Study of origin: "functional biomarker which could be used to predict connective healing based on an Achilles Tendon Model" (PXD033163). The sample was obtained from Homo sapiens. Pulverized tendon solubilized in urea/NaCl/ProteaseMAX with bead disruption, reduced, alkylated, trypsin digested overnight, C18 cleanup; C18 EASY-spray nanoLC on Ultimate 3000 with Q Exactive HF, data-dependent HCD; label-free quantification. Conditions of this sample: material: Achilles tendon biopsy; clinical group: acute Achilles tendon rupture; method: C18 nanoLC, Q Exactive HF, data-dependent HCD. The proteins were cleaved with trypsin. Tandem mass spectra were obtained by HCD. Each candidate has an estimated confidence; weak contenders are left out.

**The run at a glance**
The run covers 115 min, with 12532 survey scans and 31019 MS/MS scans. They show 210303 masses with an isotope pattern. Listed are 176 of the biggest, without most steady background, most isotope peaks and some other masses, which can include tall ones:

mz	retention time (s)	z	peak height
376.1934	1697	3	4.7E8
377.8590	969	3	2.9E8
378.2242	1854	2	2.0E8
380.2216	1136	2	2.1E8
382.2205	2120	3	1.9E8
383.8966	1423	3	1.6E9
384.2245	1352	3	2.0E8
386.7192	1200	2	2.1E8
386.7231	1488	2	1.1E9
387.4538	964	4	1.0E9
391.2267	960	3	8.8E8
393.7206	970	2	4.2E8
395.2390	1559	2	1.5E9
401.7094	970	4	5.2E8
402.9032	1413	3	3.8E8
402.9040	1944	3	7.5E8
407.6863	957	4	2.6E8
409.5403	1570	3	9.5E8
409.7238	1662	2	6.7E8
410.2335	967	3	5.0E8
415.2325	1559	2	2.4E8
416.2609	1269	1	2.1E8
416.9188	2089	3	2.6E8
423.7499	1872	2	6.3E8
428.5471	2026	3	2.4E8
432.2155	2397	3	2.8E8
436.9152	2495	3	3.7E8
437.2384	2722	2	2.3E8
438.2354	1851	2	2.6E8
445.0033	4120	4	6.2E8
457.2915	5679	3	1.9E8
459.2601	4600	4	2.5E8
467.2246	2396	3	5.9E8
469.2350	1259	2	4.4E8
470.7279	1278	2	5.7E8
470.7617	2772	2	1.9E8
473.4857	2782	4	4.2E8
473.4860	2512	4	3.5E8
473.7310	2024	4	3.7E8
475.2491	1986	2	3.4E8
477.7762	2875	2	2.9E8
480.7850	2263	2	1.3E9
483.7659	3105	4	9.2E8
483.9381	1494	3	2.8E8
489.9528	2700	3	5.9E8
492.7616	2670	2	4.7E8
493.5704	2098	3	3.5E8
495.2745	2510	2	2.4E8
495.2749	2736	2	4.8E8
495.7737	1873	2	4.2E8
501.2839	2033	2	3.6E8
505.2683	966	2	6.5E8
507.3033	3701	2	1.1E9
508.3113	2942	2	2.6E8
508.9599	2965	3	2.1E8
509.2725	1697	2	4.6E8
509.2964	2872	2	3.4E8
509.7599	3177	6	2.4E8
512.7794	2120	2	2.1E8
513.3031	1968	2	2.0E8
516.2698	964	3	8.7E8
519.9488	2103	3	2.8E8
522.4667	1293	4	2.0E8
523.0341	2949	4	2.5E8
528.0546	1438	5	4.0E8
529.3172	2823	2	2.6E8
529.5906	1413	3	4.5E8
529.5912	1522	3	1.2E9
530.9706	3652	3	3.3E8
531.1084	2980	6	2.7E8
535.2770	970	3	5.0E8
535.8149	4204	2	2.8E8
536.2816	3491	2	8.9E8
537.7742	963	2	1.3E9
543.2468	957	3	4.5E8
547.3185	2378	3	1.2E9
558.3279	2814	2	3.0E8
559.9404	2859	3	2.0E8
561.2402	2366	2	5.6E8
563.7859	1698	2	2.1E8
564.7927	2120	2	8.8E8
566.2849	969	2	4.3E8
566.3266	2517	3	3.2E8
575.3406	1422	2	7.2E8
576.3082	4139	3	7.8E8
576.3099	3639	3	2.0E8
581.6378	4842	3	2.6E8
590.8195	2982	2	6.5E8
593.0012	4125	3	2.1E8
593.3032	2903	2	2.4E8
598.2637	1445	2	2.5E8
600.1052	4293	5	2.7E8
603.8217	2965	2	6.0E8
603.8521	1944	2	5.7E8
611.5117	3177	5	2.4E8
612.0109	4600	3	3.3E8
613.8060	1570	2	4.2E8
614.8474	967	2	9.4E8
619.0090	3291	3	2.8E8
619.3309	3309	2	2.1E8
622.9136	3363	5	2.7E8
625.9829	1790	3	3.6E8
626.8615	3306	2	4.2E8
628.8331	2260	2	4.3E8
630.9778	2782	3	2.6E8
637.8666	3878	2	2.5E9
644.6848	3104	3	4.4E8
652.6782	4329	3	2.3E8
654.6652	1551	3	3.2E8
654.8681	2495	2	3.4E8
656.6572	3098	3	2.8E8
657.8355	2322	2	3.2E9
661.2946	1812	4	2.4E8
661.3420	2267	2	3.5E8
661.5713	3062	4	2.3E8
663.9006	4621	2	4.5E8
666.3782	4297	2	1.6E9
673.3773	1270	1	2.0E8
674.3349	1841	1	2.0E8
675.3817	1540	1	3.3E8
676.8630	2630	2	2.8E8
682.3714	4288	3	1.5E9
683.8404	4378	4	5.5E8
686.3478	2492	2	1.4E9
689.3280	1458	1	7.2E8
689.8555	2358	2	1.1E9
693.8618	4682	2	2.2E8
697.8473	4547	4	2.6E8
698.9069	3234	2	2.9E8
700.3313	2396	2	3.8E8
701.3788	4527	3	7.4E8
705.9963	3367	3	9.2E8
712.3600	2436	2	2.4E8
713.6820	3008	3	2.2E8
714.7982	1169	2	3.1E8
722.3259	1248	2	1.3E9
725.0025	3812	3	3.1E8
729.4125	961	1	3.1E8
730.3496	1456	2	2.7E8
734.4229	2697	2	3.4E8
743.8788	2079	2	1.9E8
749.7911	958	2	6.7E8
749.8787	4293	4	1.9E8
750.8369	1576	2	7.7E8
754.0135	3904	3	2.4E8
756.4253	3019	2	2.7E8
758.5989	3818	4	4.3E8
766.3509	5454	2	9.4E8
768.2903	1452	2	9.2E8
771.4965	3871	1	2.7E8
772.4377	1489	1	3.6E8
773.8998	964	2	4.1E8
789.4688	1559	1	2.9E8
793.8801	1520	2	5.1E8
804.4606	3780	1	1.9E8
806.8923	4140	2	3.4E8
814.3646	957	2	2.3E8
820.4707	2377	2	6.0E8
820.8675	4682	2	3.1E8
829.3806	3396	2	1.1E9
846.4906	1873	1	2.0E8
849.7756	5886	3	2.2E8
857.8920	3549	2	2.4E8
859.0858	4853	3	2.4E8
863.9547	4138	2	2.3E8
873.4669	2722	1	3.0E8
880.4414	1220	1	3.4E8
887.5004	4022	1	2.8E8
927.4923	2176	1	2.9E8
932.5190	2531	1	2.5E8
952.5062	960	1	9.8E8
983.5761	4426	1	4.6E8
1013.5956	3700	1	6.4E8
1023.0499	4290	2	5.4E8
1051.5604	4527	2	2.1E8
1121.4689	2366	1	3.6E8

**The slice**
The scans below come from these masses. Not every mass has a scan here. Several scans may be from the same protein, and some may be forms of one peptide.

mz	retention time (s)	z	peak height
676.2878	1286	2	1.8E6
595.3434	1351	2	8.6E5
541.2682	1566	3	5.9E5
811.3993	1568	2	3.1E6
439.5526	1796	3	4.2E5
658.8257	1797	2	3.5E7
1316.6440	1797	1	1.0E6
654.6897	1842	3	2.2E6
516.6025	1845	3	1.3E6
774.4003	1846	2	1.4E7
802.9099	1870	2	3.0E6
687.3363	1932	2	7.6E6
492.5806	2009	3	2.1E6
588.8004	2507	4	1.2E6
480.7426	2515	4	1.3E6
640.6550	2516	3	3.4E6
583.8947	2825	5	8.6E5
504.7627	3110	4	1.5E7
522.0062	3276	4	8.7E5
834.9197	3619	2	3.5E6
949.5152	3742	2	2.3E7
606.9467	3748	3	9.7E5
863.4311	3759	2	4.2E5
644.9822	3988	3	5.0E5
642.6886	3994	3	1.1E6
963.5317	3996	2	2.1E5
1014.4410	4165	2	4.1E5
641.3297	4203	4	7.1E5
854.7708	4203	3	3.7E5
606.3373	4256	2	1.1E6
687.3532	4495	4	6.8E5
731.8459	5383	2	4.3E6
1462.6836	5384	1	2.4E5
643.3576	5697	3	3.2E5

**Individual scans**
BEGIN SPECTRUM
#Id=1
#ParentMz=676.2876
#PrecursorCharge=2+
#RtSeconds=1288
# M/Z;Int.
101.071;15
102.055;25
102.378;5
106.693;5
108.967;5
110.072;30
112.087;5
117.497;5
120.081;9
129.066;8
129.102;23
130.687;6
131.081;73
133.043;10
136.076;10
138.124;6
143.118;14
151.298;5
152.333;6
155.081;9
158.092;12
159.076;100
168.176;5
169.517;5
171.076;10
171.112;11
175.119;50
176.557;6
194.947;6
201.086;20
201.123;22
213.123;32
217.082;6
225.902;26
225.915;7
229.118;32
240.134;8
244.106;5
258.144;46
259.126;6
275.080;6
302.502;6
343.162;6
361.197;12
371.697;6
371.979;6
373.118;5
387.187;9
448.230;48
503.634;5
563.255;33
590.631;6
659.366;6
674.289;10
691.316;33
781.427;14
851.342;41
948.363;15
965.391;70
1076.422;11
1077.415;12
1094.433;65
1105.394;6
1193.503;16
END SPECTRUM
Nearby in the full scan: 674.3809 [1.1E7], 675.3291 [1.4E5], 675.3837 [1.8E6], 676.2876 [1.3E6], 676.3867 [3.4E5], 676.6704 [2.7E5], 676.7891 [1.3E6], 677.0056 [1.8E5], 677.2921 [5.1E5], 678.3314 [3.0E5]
Match: SAVENC[Carbamidomethyl]QDSWR [confident, 99%]
Protein: 6-phosphogluconate dehydrogenase, decarboxylating (PGD, P52209)
Peak identities:
  101.071 immonium Q
  102.055 immonium E
  112.087 immonium R-17
  131.081 a_2
  133.043 immonium C(cam)
  143.118 internal AV-28
  158.092 y_1-17
  159.076 b_2
  171.112 internal AV
  175.119 y_1
  201.123 internal VE-28
  229.118 internal VE
  240.134 b_3-18
  258.144 b_3
  275.080 internal NC[Carbamidomethyl]
  343.162 internal VEN
  361.197 y_2
  387.187 b_4
  448.230 y_3
  563.255 y_4
  674.289 y_5-17
  691.316 y_5
  851.342 y_6
  948.363 y_7-17
  965.391 y_7
  1076.422 y_8-18
  1077.415 y_8-17
  1094.433 y_8
  1193.503 y_9

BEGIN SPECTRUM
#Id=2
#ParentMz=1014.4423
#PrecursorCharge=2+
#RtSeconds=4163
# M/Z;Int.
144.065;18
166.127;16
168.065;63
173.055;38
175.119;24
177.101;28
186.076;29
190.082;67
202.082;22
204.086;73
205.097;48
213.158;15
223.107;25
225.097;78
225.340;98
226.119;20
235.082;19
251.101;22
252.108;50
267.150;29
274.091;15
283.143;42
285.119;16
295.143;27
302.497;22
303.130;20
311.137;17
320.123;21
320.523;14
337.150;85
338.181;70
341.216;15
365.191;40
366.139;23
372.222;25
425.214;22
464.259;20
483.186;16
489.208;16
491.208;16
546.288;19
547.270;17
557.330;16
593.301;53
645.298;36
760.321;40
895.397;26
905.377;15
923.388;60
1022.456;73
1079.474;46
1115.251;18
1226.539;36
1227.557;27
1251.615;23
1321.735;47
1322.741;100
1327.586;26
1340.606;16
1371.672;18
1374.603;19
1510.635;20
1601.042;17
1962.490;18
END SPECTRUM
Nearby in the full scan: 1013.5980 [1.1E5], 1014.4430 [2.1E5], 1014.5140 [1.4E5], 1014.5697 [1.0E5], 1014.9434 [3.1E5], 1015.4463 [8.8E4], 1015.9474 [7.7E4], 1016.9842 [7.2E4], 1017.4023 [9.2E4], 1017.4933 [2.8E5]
Match: SHLSGYDYVGFTNSYFGN [confident, 99%]
Protein: Spectrin alpha chain, erythrocytic 1 (SPTA1, P02549)
Peak identities:
  173.055 y_2-17
  190.082 y_2
  225.097 b_2
  285.119 internal TNS-18
  303.130 internal TNS
  320.123 y_3-17
  337.150 y_3
  338.181 b_3
  425.214 b_4
  483.186 y_4-17
  645.298 b_6
  760.321 b_7
  895.397 a_8
  905.377 b_8-18
  923.388 b_8
  1022.456 b_9
  1079.474 b_10
  1226.539 b_11
  1327.586 b_12
  1510.635 b_14-18
Likely co-fragmented peptide: NHLVEIPPNLPSSLVELR (2+), giving y_1 175.119, b_2 252.108, b_3 365.191, b_4 464.259, b_5 593.301, y_12 1321.735

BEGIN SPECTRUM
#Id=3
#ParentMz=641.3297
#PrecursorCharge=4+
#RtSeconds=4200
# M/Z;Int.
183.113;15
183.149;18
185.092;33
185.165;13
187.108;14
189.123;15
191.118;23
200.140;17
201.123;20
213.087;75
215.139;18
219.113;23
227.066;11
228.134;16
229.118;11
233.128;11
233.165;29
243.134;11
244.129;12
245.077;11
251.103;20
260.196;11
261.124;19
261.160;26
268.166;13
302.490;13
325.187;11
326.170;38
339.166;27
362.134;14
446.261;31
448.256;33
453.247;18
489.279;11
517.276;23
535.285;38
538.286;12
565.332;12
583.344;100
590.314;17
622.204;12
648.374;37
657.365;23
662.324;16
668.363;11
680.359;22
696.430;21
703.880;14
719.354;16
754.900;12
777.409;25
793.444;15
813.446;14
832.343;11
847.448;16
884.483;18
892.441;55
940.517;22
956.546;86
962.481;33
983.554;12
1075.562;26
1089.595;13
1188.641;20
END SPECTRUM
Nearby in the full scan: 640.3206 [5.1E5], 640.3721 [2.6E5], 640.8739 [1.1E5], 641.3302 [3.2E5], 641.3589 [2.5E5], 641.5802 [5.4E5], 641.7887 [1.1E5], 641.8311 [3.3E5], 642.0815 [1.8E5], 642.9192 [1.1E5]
Match: KGYVSLEDYTAFLIDKESENIK [confident, 99%]
Protein: Spectrin alpha chain, erythrocytic 1 (SPTA1, P02549)
Peak identities:
  260.196 y_2
  448.256 b_4
  517.276 b_5-18
  535.285 b_5
  538.286 y_9(2+)
  590.314 y_5
  648.374 b_6
  668.363 y_11(2+)
  703.880 y_12(2+)
  719.354 y_6
  777.409 b_7
  847.448 y_7
  892.441 b_8
  962.481 y_8
  1075.562 y_9
  1188.641 y_10

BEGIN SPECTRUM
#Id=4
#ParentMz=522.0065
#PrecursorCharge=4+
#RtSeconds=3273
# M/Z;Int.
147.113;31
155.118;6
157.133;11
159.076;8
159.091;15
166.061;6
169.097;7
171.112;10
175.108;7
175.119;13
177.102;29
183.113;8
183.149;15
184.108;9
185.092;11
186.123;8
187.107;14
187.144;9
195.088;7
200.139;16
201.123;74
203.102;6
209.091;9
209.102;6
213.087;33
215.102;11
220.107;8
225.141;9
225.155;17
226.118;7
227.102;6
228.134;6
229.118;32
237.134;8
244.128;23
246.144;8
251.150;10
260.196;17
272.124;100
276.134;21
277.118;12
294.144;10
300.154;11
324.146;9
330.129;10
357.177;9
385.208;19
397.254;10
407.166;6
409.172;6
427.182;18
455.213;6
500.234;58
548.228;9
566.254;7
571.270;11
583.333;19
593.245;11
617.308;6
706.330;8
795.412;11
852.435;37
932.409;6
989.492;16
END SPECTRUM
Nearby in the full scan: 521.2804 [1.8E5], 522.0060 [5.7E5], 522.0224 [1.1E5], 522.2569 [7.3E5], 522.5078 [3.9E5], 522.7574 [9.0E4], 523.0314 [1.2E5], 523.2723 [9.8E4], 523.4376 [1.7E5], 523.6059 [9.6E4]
Match: [Carbamidomethyl]-VDIDAPDVDVHGPDWHLK [likely, 75%]
Protein: Neuroblast differentiation-associated protein AHNAK (AHNAK, Q09666), if the peptide is right
Peak identities:
  147.113 y_1
  159.091 immonium W
  244.128 a_2
  260.196 y_2
  272.124 b_2
  300.154 internal IDA
  330.129 internal DVD
  385.208 b_3
  397.254 y_3
  407.166 internal HGPD
  427.182 internal PDVD
  500.234 b_4
  571.270 b_5
  583.333 y_4
  795.412 y_6
  852.435 y_7
  989.492 y_8

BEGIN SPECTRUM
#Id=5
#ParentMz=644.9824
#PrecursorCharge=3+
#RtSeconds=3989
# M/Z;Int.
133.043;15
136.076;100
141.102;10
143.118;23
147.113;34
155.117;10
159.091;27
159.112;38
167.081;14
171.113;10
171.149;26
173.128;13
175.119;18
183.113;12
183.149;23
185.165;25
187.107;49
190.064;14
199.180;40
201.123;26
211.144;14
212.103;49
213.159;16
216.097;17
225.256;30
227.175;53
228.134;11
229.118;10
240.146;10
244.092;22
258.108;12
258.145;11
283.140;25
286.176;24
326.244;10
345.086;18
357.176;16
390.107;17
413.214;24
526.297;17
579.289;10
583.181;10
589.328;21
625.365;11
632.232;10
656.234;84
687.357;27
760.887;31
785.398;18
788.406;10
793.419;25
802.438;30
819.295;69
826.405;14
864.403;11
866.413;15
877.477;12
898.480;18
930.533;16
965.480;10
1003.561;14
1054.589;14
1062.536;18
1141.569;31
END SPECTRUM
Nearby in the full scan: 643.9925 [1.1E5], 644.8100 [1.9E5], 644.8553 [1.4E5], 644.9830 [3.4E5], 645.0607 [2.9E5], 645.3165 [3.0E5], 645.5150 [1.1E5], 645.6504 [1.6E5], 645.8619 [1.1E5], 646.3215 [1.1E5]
Match: [Carbamidomethyl]-C[Carbamidomethyl]GDLEEELKNVTNNLK [unlikely, 30%]; C[Carbamidomethyl]GD[Carbamidomethyl]LEEELKNVTNNLK [unlikely, 5%]
Protein: Tropomyosin alpha-4 chain (TPM4, P67936), if the peptide is right
Peak identities (best match):
  133.043 immonium C(cam)
  147.113 y_1
  190.064 a_1
  390.107 b_3
  589.328 y_5
  632.232 b_5
  802.438 y_7
  930.533 y_8

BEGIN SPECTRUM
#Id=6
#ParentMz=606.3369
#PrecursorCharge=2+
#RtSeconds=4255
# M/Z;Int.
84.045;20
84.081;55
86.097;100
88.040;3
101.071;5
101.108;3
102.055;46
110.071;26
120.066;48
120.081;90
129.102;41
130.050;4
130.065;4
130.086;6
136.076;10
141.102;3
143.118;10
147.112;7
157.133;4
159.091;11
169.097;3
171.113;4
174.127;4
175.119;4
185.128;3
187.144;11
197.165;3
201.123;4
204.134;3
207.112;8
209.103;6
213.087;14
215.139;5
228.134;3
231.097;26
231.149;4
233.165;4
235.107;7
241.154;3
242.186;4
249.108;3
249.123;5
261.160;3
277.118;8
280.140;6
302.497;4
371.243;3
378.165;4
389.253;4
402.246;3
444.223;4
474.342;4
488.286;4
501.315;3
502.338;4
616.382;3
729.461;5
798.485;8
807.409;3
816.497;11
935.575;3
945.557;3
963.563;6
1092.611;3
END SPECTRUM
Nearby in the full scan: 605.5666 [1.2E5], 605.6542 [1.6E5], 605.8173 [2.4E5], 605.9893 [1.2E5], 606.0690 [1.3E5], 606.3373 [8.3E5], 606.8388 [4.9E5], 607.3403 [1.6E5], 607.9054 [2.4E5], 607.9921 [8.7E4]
Match: KLFIGGLSFET [confident, 99%]
Protein: Heterogeneous nuclear ribonucleoproteins A2/B1 (HNRNPA2B1, P22626) (or a close relative)
Peak identities:
  84.045 immonium E-18
  84.081 immonium K-17
  86.097 immonium L/I
  101.108 a_1
  102.055 y_1-18
  120.066 y_1
  120.081 immonium F
  143.118 internal IG-28
  171.113 internal IG
  201.123 internal LS
  207.112 internal SF-28
  228.134 internal IGG
  231.097 y_2-18
  233.165 internal LF-28
  235.107 internal SF
  242.186 b_2
  249.108 y_2
  249.123 internal FE-28
  261.160 internal LF
  277.118 internal FE
  371.243 b_3-18
  378.165 y_3-18
  389.253 b_3
  474.342 a_4
  502.338 b_4
  616.382 b_6
  729.461 b_7
  798.485 b_8-18
  816.497 b_8
  935.575 a_9
  945.557 b_9-18
  963.563 b_9
  1092.611 b_10

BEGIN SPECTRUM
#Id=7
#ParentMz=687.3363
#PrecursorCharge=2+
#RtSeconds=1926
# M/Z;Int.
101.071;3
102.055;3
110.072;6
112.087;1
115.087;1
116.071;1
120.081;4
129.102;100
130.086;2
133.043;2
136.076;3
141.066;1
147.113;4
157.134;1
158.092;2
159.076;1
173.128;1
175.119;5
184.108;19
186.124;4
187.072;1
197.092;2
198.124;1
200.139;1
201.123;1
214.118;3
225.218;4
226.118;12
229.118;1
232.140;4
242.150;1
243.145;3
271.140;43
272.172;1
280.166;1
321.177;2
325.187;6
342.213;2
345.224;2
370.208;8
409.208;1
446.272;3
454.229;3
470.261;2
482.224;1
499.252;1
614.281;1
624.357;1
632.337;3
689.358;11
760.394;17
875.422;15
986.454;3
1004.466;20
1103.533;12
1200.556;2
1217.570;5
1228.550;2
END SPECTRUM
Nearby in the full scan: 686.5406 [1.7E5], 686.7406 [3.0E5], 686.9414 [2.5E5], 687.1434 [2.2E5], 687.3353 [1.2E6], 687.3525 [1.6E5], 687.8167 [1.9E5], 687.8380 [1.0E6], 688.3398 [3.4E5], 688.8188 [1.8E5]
Match: [Carbamidomethyl]-VNVEDAGGETLGR [probable, 85%]
Protein: Hemoglobin subunit gamma-1 (HBG1, P69891) (or a close relative)
Peak identities:
  102.055 immonium E
  112.087 immonium R-17
  129.102 a_1
  158.092 y_1-17
  159.076 internal DA-28
  175.119 y_1
  186.124 internal NV-28
  187.072 internal DA
  201.123 internal VE-28
  214.118 internal NV
  229.118 internal VE
  232.140 y_2
  243.145 a_2
  271.140 b_2
  342.213 a_3
  345.224 y_3
  370.208 b_3
  446.272 y_4
  482.224 b_4-17
  499.252 b_4
  614.281 b_5
  632.337 y_6
  689.358 y_7
  760.394 y_8
  875.422 y_9
  986.454 y_10-18
  1004.466 y_10
  1103.533 y_11
  1200.556 y_12-17
  1217.570 y_12

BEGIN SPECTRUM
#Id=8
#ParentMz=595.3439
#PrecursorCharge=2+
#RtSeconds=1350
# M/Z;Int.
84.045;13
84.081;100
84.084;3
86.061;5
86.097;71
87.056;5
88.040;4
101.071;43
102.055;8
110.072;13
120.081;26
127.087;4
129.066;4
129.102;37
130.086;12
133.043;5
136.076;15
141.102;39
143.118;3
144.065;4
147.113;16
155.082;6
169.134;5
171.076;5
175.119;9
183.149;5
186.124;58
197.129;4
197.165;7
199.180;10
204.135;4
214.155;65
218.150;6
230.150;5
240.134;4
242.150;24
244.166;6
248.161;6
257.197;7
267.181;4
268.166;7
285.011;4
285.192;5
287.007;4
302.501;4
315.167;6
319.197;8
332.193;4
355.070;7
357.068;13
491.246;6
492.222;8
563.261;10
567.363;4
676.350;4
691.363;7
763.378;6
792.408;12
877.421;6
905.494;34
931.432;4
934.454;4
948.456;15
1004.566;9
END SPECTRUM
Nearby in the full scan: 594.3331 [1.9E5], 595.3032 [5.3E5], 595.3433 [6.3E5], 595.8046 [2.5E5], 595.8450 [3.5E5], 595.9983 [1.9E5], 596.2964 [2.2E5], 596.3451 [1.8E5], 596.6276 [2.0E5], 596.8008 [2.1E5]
Match: [Carbamidomethyl]-KVLTSLGDATK [possible, 50%]; K[Carbamidomethyl]VLTSLGDATK [possible, 40%]
Protein: Hemoglobin subunit gamma-1 (HBG1, P69891) (or a close relative)
Peak identities (best match):
  84.081 immonium K-17
  86.097 immonium L/I
  88.040 immonium D
  129.102 y_1-18
  130.086 y_1-17
  147.113 y_1
  186.124 b_1
  230.150 y_2-18
  248.161 y_2
  257.197 a_2
  267.181 b_2-18
  268.166 b_2-17
  285.192 b_2
  319.197 y_3
  491.246 y_5
  691.363 y_7
  792.408 y_8
  905.494 y_9
  1004.566 y_10

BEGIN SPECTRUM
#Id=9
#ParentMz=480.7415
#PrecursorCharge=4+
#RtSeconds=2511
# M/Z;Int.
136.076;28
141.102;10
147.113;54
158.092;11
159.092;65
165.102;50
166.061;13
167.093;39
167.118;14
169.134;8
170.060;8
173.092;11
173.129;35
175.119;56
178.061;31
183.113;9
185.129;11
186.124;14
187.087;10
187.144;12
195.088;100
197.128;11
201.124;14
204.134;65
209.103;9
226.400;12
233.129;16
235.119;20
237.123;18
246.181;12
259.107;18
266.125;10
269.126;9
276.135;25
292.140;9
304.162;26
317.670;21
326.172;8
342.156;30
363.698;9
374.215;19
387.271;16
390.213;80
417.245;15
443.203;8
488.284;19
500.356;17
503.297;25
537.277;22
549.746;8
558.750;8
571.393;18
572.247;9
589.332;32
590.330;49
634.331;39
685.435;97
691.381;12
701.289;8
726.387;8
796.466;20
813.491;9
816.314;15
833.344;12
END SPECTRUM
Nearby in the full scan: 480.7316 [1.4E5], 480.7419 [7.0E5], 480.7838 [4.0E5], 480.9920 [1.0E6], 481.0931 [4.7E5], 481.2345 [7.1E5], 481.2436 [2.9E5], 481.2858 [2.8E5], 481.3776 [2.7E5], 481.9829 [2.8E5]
Match: GHFTEEDKATITSLWGK [confident, 99%]
Protein: Hemoglobin subunit gamma-1 (HBG1, P69891) (or a close relative)
Peak identities:
  147.113 y_1
  159.092 immonium W
  167.093 a_2
  186.124 y_2-18
  195.088 b_2
  204.134 y_2
  342.156 b_3
  390.213 y_3
  443.203 b_4
  503.297 y_4
  549.746 b_10-18(2+)
  558.750 b_10(2+)
  572.247 b_5
  590.330 y_5
  691.381 y_6
  701.289 b_6
  816.314 b_7

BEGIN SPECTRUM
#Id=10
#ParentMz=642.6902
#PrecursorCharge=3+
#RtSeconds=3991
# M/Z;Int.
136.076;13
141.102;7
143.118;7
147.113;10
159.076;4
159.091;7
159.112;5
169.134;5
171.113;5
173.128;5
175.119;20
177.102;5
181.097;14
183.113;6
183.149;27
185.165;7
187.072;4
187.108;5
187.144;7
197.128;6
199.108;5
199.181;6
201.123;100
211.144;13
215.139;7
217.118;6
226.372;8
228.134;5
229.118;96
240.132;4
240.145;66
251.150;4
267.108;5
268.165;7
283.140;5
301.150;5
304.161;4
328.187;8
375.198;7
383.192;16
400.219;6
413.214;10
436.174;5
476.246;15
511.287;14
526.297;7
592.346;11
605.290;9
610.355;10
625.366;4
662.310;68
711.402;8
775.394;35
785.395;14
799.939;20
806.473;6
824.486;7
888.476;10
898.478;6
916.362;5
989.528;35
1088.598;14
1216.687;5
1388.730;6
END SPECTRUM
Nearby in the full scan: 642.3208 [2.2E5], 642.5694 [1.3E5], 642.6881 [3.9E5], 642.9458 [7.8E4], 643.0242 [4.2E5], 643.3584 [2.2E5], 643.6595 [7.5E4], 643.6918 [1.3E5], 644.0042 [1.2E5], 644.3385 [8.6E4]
Match: DLVPLGDKVTILGETAER [confident, 99%]
Protein: Spectrin alpha chain, erythrocytic 1 (SPTA1, P02549)
Peak identities:
  143.118 internal LG-28
  159.076 internal GE-28
  169.134 internal VP-28
  171.113 internal LG
  175.119 y_1
  183.149 internal PL-28
  187.072 internal GE
  187.144 internal TI-28
  197.128 internal VP
  201.123 a_2
  211.144 internal PL
  215.139 internal TI
  229.118 b_2
  268.165 internal PLG
  301.150 internal GDK
  304.161 y_2
  328.187 b_3
  375.198 y_3
  383.192 internal PLGD
  400.219 internal GDKV
  476.246 y_4
  511.287 b_10-17(2+)
  605.290 y_5
  610.355 internal PLGDKV
  662.310 y_6
  775.394 y_7
  799.939 y_15(2+)
  888.476 y_8
  989.528 y_9
  1088.598 y_10
  1216.687 y_11
  1388.730 y_13

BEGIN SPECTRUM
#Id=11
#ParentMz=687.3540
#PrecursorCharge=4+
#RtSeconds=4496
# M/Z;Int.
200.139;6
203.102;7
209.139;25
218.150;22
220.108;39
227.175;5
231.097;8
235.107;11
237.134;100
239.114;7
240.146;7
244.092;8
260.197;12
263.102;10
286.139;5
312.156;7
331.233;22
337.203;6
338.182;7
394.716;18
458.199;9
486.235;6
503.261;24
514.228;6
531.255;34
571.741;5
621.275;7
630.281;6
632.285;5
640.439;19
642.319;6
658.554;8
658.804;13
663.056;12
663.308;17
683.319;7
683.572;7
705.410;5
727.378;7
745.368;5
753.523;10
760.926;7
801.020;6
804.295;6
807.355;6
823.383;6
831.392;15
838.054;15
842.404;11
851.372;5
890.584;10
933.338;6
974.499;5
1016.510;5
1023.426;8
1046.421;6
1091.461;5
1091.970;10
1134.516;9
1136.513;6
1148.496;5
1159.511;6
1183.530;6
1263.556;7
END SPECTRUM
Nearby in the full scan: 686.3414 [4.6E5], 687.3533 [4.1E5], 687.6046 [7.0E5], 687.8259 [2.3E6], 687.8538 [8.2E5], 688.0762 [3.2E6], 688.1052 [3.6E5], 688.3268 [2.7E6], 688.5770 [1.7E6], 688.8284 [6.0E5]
Match: WLYLSENALSSLQPGALDDVENLAK [possible, 60%]
Protein: Chondroadherin (CHAD, O15335), if the peptide is right
Peak identities:
  200.139 y_2-18
  218.150 y_2
  331.233 y_3
  337.203 y_6(2+)
  394.716 y_7(2+)
  1016.510 y_9

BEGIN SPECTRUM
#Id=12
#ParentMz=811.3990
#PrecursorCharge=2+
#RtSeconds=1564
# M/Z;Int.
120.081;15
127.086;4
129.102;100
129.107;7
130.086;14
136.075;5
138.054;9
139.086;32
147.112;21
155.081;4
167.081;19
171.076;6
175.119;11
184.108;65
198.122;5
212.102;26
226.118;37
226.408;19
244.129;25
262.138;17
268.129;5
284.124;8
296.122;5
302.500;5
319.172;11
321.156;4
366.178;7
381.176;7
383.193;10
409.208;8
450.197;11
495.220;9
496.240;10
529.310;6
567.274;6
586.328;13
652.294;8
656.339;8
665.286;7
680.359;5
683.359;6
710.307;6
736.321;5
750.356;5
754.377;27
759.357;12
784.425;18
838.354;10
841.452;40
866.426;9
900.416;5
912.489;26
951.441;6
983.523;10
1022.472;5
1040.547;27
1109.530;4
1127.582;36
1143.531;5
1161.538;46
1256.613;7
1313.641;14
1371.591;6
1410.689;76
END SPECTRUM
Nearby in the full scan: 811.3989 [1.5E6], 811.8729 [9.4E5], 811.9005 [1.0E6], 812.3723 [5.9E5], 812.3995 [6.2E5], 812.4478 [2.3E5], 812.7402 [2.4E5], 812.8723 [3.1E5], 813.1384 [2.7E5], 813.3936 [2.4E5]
Match: [Carbamidomethyl]-GPPGESGAAGPTGPIGSR [probable, 85%]
Protein: Collagen alpha-2(I) chain (COL1A2, P08123)
Peak identities:
  127.086 internal PG-28
  155.081 internal PG
  175.119 y_1
  184.108 a_2
  212.102 b_2
  226.118 internal AGP
  284.124 internal PGE
  319.172 y_3
  366.178 b_4
  381.176 internal PPGE
  495.220 b_5
  529.310 y_5
  586.328 y_6
  710.307 b_8
  754.377 y_17(2+)
  784.425 y_8
  841.452 y_9
  912.489 y_10
  983.523 y_11
  1040.547 y_12
  1127.582 y_13
  1256.613 y_14
  1313.641 y_15
  1410.689 y_16

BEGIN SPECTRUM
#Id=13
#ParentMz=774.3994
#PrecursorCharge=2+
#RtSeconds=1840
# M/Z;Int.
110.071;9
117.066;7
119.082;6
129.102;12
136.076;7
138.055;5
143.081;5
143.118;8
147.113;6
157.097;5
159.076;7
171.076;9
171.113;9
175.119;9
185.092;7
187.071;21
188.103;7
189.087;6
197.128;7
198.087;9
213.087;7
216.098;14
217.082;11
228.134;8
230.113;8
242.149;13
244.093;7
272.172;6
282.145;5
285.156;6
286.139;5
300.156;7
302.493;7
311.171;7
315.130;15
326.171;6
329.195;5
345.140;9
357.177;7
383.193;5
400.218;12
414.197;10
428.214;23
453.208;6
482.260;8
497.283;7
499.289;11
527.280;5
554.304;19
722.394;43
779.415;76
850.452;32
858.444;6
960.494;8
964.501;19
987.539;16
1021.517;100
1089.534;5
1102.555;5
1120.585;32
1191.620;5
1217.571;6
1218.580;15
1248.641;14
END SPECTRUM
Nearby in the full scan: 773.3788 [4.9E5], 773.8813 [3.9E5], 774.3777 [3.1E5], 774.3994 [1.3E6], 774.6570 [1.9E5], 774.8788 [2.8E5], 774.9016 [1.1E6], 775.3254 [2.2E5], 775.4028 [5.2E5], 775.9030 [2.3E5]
Match: GEIGAVGNAGPAGPAGPR [confident, 99%]
Protein: Collagen alpha-2(I) chain (COL1A2, P08123)
Peak identities:
  129.102 internal VG-28
  143.118 internal IG-28
  157.097 internal VG
  159.076 a_2
  171.113 internal IG
  175.119 y_1
  187.071 b_2
  228.134 internal GAV
  242.149 internal IGA
  272.172 y_2
  282.145 b_3-18
  285.156 internal GAVG
  300.156 b_3
  329.195 y_3
  357.177 b_4
  400.218 a_5
  428.214 b_5
  497.283 y_5
  499.289 a_6
  527.280 b_6
  554.304 y_6
  722.394 y_8
  779.415 y_9
  850.452 y_10
  964.501 y_11
  1021.517 y_12
  1120.585 y_13
  1191.620 y_14
  1248.641 y_15

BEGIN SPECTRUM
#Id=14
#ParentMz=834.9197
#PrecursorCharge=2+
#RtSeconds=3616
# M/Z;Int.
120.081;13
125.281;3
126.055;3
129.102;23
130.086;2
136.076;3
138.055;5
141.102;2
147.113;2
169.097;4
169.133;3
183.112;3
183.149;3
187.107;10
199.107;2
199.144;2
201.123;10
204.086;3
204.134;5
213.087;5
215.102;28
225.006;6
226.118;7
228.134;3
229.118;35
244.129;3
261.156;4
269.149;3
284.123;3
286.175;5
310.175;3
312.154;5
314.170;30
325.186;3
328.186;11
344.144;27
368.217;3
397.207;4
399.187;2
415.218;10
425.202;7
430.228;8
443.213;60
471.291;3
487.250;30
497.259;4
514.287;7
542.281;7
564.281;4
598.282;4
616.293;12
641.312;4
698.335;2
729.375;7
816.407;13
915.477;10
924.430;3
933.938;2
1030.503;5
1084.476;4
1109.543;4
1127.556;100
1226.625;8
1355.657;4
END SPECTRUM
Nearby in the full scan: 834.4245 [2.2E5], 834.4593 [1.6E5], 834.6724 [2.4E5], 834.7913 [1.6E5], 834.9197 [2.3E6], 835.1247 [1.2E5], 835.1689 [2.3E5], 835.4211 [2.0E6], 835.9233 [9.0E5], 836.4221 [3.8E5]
Match: VDVEVPDVSLEGPEGK [confident, 99%]
Protein: Neuroblast differentiation-associated protein AHNAK (AHNAK, Q09666)
Peak identities:
  129.102 y_1-18
  130.086 y_1-17
  147.113 y_1
  183.112 internal SL-18
  187.107 a_2
  201.123 internal SL
  204.134 y_2
  213.087 internal PD
  215.102 b_2
  229.118 internal VE
  284.123 internal EGP
  286.175 a_3
  310.175 internal VEV-18
  312.154 internal VPD
  314.170 b_3
  328.186 internal VEV
  344.144 internal DVE
  397.207 internal LEGP
  399.187 internal PDVS
  415.218 a_4
  425.202 b_4-18
  430.228 y_4
  443.213 b_4
  487.250 y_5
  514.287 a_5
  542.281 b_5
  564.281 y_11(2+)
  598.282 y_6-18
  616.293 y_6
  641.312 internal PDVSLE
  729.375 y_7
  816.407 y_8
  915.477 y_9
  1030.503 y_10
  1109.543 y_11-18
  1127.556 y_11
  1226.625 y_12
  1355.657 y_13

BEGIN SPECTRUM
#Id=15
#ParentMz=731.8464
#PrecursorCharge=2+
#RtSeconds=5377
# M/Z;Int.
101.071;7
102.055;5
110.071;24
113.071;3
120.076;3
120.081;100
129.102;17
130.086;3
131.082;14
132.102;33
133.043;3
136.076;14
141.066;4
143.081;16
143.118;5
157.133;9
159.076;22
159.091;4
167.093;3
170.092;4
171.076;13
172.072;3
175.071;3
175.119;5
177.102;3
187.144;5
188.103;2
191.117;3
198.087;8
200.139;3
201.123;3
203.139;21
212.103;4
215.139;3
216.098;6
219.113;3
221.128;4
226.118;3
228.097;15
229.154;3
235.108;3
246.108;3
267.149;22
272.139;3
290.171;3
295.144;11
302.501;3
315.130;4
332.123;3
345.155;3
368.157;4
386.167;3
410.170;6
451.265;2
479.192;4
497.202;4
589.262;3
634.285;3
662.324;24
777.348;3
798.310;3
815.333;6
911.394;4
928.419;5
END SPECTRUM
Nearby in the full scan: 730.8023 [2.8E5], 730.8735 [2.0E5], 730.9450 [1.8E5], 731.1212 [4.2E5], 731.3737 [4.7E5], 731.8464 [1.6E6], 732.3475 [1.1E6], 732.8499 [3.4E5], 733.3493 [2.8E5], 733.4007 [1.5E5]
Match: FFDSFGNLSSASAI [confident, 99%]
Protein: Hemoglobin subunit gamma-1 (HBG1, P69891) (or a close relative)
Peak identities:
  120.081 immonium F
  131.082 internal SA-28
  132.102 y_1
  141.066 internal SA-18
  159.076 internal SA
  172.072 internal GN
  175.071 internal SS
  201.123 internal LS
  203.139 y_2
  228.097 internal SSA-18
  235.108 internal SF
  246.108 internal SSA
  267.149 a_2
  290.171 y_3
  295.144 b_2
  410.170 b_3
  479.192 b_4-18
  497.202 b_4
  798.310 b_7-17
  815.333 b_7
  911.394 b_8-17
  928.419 b_8

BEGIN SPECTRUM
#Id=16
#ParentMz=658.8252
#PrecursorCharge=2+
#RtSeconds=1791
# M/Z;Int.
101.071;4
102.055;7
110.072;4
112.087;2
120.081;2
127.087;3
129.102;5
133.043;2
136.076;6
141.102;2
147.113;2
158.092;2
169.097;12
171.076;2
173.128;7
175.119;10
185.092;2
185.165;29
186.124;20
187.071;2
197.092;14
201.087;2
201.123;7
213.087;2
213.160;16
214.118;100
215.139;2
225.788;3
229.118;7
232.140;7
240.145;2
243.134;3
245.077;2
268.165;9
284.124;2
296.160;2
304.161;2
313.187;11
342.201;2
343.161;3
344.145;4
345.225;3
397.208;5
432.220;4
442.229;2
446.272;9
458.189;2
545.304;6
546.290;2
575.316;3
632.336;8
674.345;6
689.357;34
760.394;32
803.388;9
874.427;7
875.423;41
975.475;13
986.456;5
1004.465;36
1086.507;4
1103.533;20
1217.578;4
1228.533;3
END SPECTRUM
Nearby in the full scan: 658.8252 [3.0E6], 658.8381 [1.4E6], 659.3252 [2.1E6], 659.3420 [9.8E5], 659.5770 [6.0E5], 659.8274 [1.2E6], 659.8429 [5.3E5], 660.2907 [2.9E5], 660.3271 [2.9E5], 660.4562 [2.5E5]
Relative to scan 7, the neutral mass is about 57.02 Da lighter. The peaks in common include that scan's y_4, y_6, y_7, y_8, y_9, y_10, y_11 and y_12. Moved by the same mass: that scan's b_2 to 214.118, b_3 to 313.187, b_4 to 442.229.
Match: VNVEDAGGETLGR [confident, 99%]
Protein: Hemoglobin subunit gamma-1 (HBG1, P69891) (or a close relative)
Peak identities:
  102.055 immonium E
  112.087 immonium R-17
  158.092 y_1-17
  175.119 y_1
  186.124 a_2
  187.071 internal DA
  197.092 b_2-17
  201.123 internal VE-28
  214.118 b_2
  215.139 internal TL
  229.118 internal VE
  232.140 y_2
  245.077 internal ED
  296.160 b_3-17
  313.187 b_3
  343.161 internal NVE
  344.145 internal VED
  345.225 y_3
  442.229 b_4
  446.272 y_4
  458.189 internal NVED
  575.316 y_5
  632.336 y_6
  689.357 y_7
  760.394 y_8
  875.423 y_9
  986.456 y_10-18
  1004.465 y_10
  1086.507 y_11-17
  1103.533 y_11
  1217.578 y_12
Likely co-fragmented peptide: VLETAEEIQER (2+), giving b_2 213.160, y_2 304.161, b_3 342.201, y_3 432.220, y_4 545.304, y_5 674.345, y_6 803.388, y_7 874.427, y_8 975.475

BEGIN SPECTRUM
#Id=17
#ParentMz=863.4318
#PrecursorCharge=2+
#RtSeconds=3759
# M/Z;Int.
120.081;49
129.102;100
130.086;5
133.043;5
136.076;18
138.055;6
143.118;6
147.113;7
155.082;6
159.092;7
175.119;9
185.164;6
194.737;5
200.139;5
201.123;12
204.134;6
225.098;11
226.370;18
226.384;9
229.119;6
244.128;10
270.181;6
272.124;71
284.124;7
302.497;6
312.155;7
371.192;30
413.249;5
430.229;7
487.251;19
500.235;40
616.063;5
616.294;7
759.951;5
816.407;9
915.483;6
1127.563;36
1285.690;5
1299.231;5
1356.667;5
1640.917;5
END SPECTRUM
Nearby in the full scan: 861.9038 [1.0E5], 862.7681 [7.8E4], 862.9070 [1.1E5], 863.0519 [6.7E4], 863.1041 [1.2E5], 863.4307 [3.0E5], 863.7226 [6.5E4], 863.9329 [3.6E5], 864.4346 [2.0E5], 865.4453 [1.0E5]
Against scan 14, this peptide measures about 57.02 Da heavier. Recurring here: that scan's y_1, y_2, y_4, y_5, y_6, y_8, y_9 and y_11. Moved by the same mass: that scan's b_2 to 272.124, b_3 to 371.192, b_4 to 500.235.
Match: [Carbamidomethyl]-VDVEVPDVSLEGPEGK [likely, 70%]
Protein: Neuroblast differentiation-associated protein AHNAK (AHNAK, Q09666), if the peptide is right
Peak identities:
  129.102 a_1
  130.086 y_1-17
  147.113 y_1
  155.082 internal GP
  201.123 internal SL
  204.134 y_2
  229.119 internal VE
  244.128 a_2
  272.124 b_2
  284.124 internal EGP
  312.155 internal VPD
  371.192 b_3
  430.229 y_4
  487.251 y_5
  500.235 b_4
  616.294 y_6
  816.407 y_8
  915.483 y_9
  1127.563 y_11

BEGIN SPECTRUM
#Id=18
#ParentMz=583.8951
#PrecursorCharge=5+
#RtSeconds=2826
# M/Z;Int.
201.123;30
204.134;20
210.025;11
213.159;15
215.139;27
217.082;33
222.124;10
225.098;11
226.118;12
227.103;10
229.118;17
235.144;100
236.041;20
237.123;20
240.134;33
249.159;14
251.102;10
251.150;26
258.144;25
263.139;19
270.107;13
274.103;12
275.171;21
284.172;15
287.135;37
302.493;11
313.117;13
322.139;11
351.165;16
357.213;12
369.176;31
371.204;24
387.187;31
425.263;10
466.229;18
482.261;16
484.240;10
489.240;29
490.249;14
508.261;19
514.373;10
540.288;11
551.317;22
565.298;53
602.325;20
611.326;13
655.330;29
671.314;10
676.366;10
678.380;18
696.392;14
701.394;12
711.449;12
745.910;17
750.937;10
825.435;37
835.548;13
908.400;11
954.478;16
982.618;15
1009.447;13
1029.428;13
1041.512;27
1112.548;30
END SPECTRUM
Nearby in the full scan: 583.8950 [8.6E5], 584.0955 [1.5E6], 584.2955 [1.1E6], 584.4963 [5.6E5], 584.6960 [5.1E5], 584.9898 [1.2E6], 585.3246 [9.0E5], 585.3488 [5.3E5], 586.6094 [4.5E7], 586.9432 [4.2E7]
Match: EKEPVLTSEDYGKDLVASEGLFHSHK [probable, 90%]
Protein: Spectrin alpha chain, erythrocytic 1 (SPTA1, P02549)
Peak identities:
  240.134 b_2-18
  258.144 b_2
  274.103 internal SEG
  284.172 y_2
  357.213 internal KDL
  369.176 b_3-18
  371.204 y_3
  387.187 b_3
  466.229 b_4-18
  484.240 b_4
  490.249 y_4-18
  508.261 y_4
  565.298 b_5-18
  655.330 y_5
  678.380 b_6-18
  696.392 b_6
  825.435 y_7
  954.478 y_8
  1041.512 y_9
  1112.548 y_10

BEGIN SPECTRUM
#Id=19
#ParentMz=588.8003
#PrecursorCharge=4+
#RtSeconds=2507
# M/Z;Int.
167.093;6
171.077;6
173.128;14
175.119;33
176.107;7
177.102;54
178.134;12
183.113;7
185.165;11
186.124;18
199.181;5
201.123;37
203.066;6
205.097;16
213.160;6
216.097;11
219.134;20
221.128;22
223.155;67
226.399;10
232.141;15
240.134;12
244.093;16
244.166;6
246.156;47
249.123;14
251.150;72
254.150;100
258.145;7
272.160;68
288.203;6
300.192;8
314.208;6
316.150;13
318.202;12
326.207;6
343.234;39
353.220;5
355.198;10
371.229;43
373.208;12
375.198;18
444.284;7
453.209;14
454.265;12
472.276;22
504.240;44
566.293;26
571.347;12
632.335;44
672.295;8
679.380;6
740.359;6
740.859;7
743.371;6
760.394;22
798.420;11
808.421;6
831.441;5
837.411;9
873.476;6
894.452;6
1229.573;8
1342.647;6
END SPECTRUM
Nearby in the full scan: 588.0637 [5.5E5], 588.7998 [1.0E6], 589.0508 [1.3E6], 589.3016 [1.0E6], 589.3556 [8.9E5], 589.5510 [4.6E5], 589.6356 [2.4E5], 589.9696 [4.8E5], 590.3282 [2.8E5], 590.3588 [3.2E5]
Match: HLSDIIEEREQELQKEEAR [confident, 99%]
Protein: Spectrin alpha chain, erythrocytic 1 (SPTA1, P02549)
Peak identities:
  175.119 y_1
  223.155 a_2
  246.156 y_2
  251.150 b_2
  316.150 internal LSD
  375.198 y_3
  453.209 b_4
  504.240 y_4
  566.293 b_5
  632.335 y_5
  679.380 b_6
  740.359 b_12(2+)
  740.859 b_12(2+) 13C
  743.371 y_6-17
  760.394 y_6
  808.421 b_7
  837.411 y_13(2+)
  873.476 y_7

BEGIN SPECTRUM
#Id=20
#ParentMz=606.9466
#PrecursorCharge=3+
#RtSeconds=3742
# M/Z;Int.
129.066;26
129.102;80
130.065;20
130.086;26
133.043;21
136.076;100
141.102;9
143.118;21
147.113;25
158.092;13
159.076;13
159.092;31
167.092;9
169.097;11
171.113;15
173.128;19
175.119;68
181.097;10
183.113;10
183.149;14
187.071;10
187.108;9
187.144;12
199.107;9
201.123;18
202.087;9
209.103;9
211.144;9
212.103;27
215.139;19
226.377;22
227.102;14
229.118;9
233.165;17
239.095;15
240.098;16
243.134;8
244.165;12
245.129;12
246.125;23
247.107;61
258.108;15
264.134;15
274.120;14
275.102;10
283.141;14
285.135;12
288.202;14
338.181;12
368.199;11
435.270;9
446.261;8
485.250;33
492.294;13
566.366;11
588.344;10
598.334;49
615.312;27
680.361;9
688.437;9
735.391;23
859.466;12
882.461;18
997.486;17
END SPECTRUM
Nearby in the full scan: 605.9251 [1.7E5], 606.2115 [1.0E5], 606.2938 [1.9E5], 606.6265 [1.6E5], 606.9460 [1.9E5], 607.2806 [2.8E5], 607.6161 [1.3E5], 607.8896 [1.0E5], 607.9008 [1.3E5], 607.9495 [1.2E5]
Match: QYEQC[Carbamidomethyl]LDFHLFYR [confident, 99%]
Protein: Spectrin alpha chain, erythrocytic 1 (SPTA1, P02549)
Peak identities:
  133.043 immonium C(cam)
  136.076 immonium Y
  158.092 y_1-17
  175.119 y_1
  264.134 a_2
  274.120 b_2-18
  275.102 b_2-17
  338.181 y_2
  368.199 y_5(2+)
  485.250 y_3
  598.334 y_4
  735.391 y_5
  882.461 y_6
  997.486 y_7

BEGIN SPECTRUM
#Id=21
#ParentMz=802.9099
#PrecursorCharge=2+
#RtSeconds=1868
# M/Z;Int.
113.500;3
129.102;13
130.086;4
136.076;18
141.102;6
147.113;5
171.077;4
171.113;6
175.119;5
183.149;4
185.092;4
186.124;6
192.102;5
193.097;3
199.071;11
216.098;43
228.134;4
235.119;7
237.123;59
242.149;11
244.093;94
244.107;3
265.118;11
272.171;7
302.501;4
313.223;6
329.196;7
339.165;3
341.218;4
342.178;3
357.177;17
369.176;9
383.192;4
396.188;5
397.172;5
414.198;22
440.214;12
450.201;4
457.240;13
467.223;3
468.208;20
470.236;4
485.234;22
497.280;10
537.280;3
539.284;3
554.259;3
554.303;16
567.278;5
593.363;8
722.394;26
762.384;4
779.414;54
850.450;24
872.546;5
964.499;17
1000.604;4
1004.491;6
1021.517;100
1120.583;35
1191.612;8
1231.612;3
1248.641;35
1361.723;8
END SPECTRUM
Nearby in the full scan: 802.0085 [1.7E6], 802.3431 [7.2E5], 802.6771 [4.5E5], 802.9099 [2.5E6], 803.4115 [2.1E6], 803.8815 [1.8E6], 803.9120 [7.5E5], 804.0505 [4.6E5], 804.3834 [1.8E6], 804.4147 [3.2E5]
Match: GE[Carbamidomethyl]IGAVGNAGPAGPAGPR [possible, 40%]; [Carbamidomethyl]-GEIGAVGNAGPAGPAGPR [unlikely, 25%]
Protein: Collagen alpha-2(I) chain (COL1A2, P08123), if the peptide is right
Peak identities (best match):
  171.113 internal IG
  175.119 y_1
  216.098 a_2
  228.134 internal GAV
  242.149 internal IGA
  244.093 b_2
  272.171 y_2
  329.196 y_3
  339.165 b_3-18
  341.218 internal IGAV
  342.178 internal AVGN
  357.177 b_3
  396.188 b_4-18
  414.198 b_4
  457.240 a_5
  467.223 b_5-18
  485.234 b_5
  497.280 y_5
  537.280 y_6-17
  554.303 y_6
  722.394 y_8
  762.384 y_9-17
  779.414 y_9
  850.450 y_10
  964.499 y_11
  1004.491 y_12-17
  1021.517 y_12
  1120.583 y_13
  1191.612 y_14
  1231.612 y_15-17
  1248.641 y_15
  1361.723 y_16

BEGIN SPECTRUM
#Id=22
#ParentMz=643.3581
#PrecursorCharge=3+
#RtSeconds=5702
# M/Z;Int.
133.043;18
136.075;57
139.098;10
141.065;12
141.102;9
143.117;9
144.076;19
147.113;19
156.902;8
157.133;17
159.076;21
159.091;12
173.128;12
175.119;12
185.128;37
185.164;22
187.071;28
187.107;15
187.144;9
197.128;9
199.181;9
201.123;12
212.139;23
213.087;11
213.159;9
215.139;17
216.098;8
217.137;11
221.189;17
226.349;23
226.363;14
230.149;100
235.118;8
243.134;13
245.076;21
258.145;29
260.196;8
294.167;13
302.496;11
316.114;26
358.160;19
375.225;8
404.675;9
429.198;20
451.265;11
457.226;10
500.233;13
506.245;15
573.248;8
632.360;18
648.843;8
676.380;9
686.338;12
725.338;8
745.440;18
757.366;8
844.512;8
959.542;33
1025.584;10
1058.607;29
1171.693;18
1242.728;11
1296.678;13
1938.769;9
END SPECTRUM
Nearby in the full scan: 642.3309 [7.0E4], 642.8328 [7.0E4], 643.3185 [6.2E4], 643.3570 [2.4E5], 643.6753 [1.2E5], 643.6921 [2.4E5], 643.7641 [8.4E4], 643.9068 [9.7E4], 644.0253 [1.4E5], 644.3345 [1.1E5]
Match: [Carbamidomethyl]-SLADELALVDVLEDKLK [likely, 65%]
Protein: L-lactate dehydrogenase B chain (LDHB, P07195), if the peptide is right
Peak identities:
  147.113 y_1
  230.149 a_2
  258.145 b_2
  260.196 y_2
  316.114 internal ADE
  358.160 internal DEL
  429.198 internal LADE
  457.226 internal DVLE
  573.248 b_5
  632.360 y_5
  686.338 b_6
  745.440 y_6
  757.366 b_7
  844.512 y_7
  959.542 y_8
  1058.607 y_9
  1171.693 y_10
  1242.728 y_11

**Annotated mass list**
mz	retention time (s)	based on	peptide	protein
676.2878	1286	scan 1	SAVENC[Carbamidomethyl]QDSWR	PGD
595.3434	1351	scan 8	[Carbamidomethyl]-KVLTSLGDATK (site uncertain)	HBG1 (or a close relative)
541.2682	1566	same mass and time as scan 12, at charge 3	[Carbamidomethyl]-GPPGESGAAGPTGPIGSR	COL1A2
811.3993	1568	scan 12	[Carbamidomethyl]-GPPGESGAAGPTGPIGSR	COL1A2
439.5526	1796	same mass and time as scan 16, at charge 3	VNVEDAGGETLGR	HBG1 (or a close relative)
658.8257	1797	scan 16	VNVEDAGGETLGR	HBG1 (or a close relative)
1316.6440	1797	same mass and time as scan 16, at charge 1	VNVEDAGGETLGR	HBG1 (or a close relative)
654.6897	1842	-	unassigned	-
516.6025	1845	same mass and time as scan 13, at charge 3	GEIGAVGNAGPAGPAGPR	COL1A2
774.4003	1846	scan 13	GEIGAVGNAGPAGPAGPR	COL1A2
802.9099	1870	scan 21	GE[Carbamidomethyl]IGAVGNAGPAGPAGPR (only a guess)	COL1A2, if the peptide is right
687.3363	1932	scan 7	[Carbamidomethyl]-VNVEDAGGETLGR	HBG1 (or a close relative)
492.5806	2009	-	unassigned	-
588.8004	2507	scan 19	HLSDIIEEREQELQKEEAR	SPTA1
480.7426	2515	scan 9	GHFTEEDKATITSLWGK	HBG1 (or a close relative)
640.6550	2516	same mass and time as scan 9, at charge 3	GHFTEEDKATITSLWGK	HBG1 (or a close relative)
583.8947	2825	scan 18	EKEPVLTSEDYGKDLVASEGLFHSHK	SPTA1
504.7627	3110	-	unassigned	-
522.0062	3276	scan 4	[Carbamidomethyl]-VDIDAPDVDVHGPDWHLK (uncertain)	AHNAK, if the peptide is right
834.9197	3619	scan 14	VDVEVPDVSLEGPEGK	AHNAK
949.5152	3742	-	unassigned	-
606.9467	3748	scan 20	QYEQC[Carbamidomethyl]LDFHLFYR	SPTA1
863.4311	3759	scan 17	[Carbamidomethyl]-VDVEVPDVSLEGPEGK (uncertain)	AHNAK, if the peptide is right
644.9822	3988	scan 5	[Carbamidomethyl]-C[Carbamidomethyl]GDLEEELKNVTNNLK (only a guess)	TPM4, if the peptide is right
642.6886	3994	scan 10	DLVPLGDKVTILGETAER	SPTA1
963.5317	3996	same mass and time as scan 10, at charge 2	DLVPLGDKVTILGETAER	SPTA1
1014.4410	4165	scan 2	SHLSGYDYVGFTNSYFGN	SPTA1
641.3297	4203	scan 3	KGYVSLEDYTAFLIDKESENIK	SPTA1
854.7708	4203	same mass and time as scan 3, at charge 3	KGYVSLEDYTAFLIDKESENIK	SPTA1
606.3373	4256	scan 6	KLFIGGLSFET	HNRNPA2B1 (or a close relative)
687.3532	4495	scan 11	WLYLSENALSSLQPGALDDVENLAK (uncertain)	CHAD, if the peptide is right
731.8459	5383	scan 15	FFDSFGNLSSASAI	HBG1 (or a close relative)
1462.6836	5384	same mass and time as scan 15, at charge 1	FFDSFGNLSSASAI	HBG1 (or a close relative)
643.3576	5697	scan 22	[Carbamidomethyl]-SLADELALVDVLEDKLK (uncertain)	LDHB, if the peptide is right

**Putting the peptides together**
- Scans 2, 3, 10, 18, 19 and 20: 6 peptides of Spectrin alpha chain, erythrocytic 1 (SPTA1, P02549). These scans cover residues 282-307, 471-483, 1231-1248, 2133-2151, 2331-2352 and 2402-2419 of its 2419 residues.
- Scans 7, 8, 9, 15 and 16: 4 peptides of Hemoglobin subunit gamma-1 (HBG1, P69891). These scans cover residues 2-31, 42-55 and 67-77 of its 147 residues. 3 of the peptides could also come from a close relative.
- Scans 12 and 13: 2 peptides of Collagen alpha-2(I) chain (COL1A2, P08123). These scans cover residues 265-282 and 592-609 of its 1366 residues. Scan 21 may belong here too.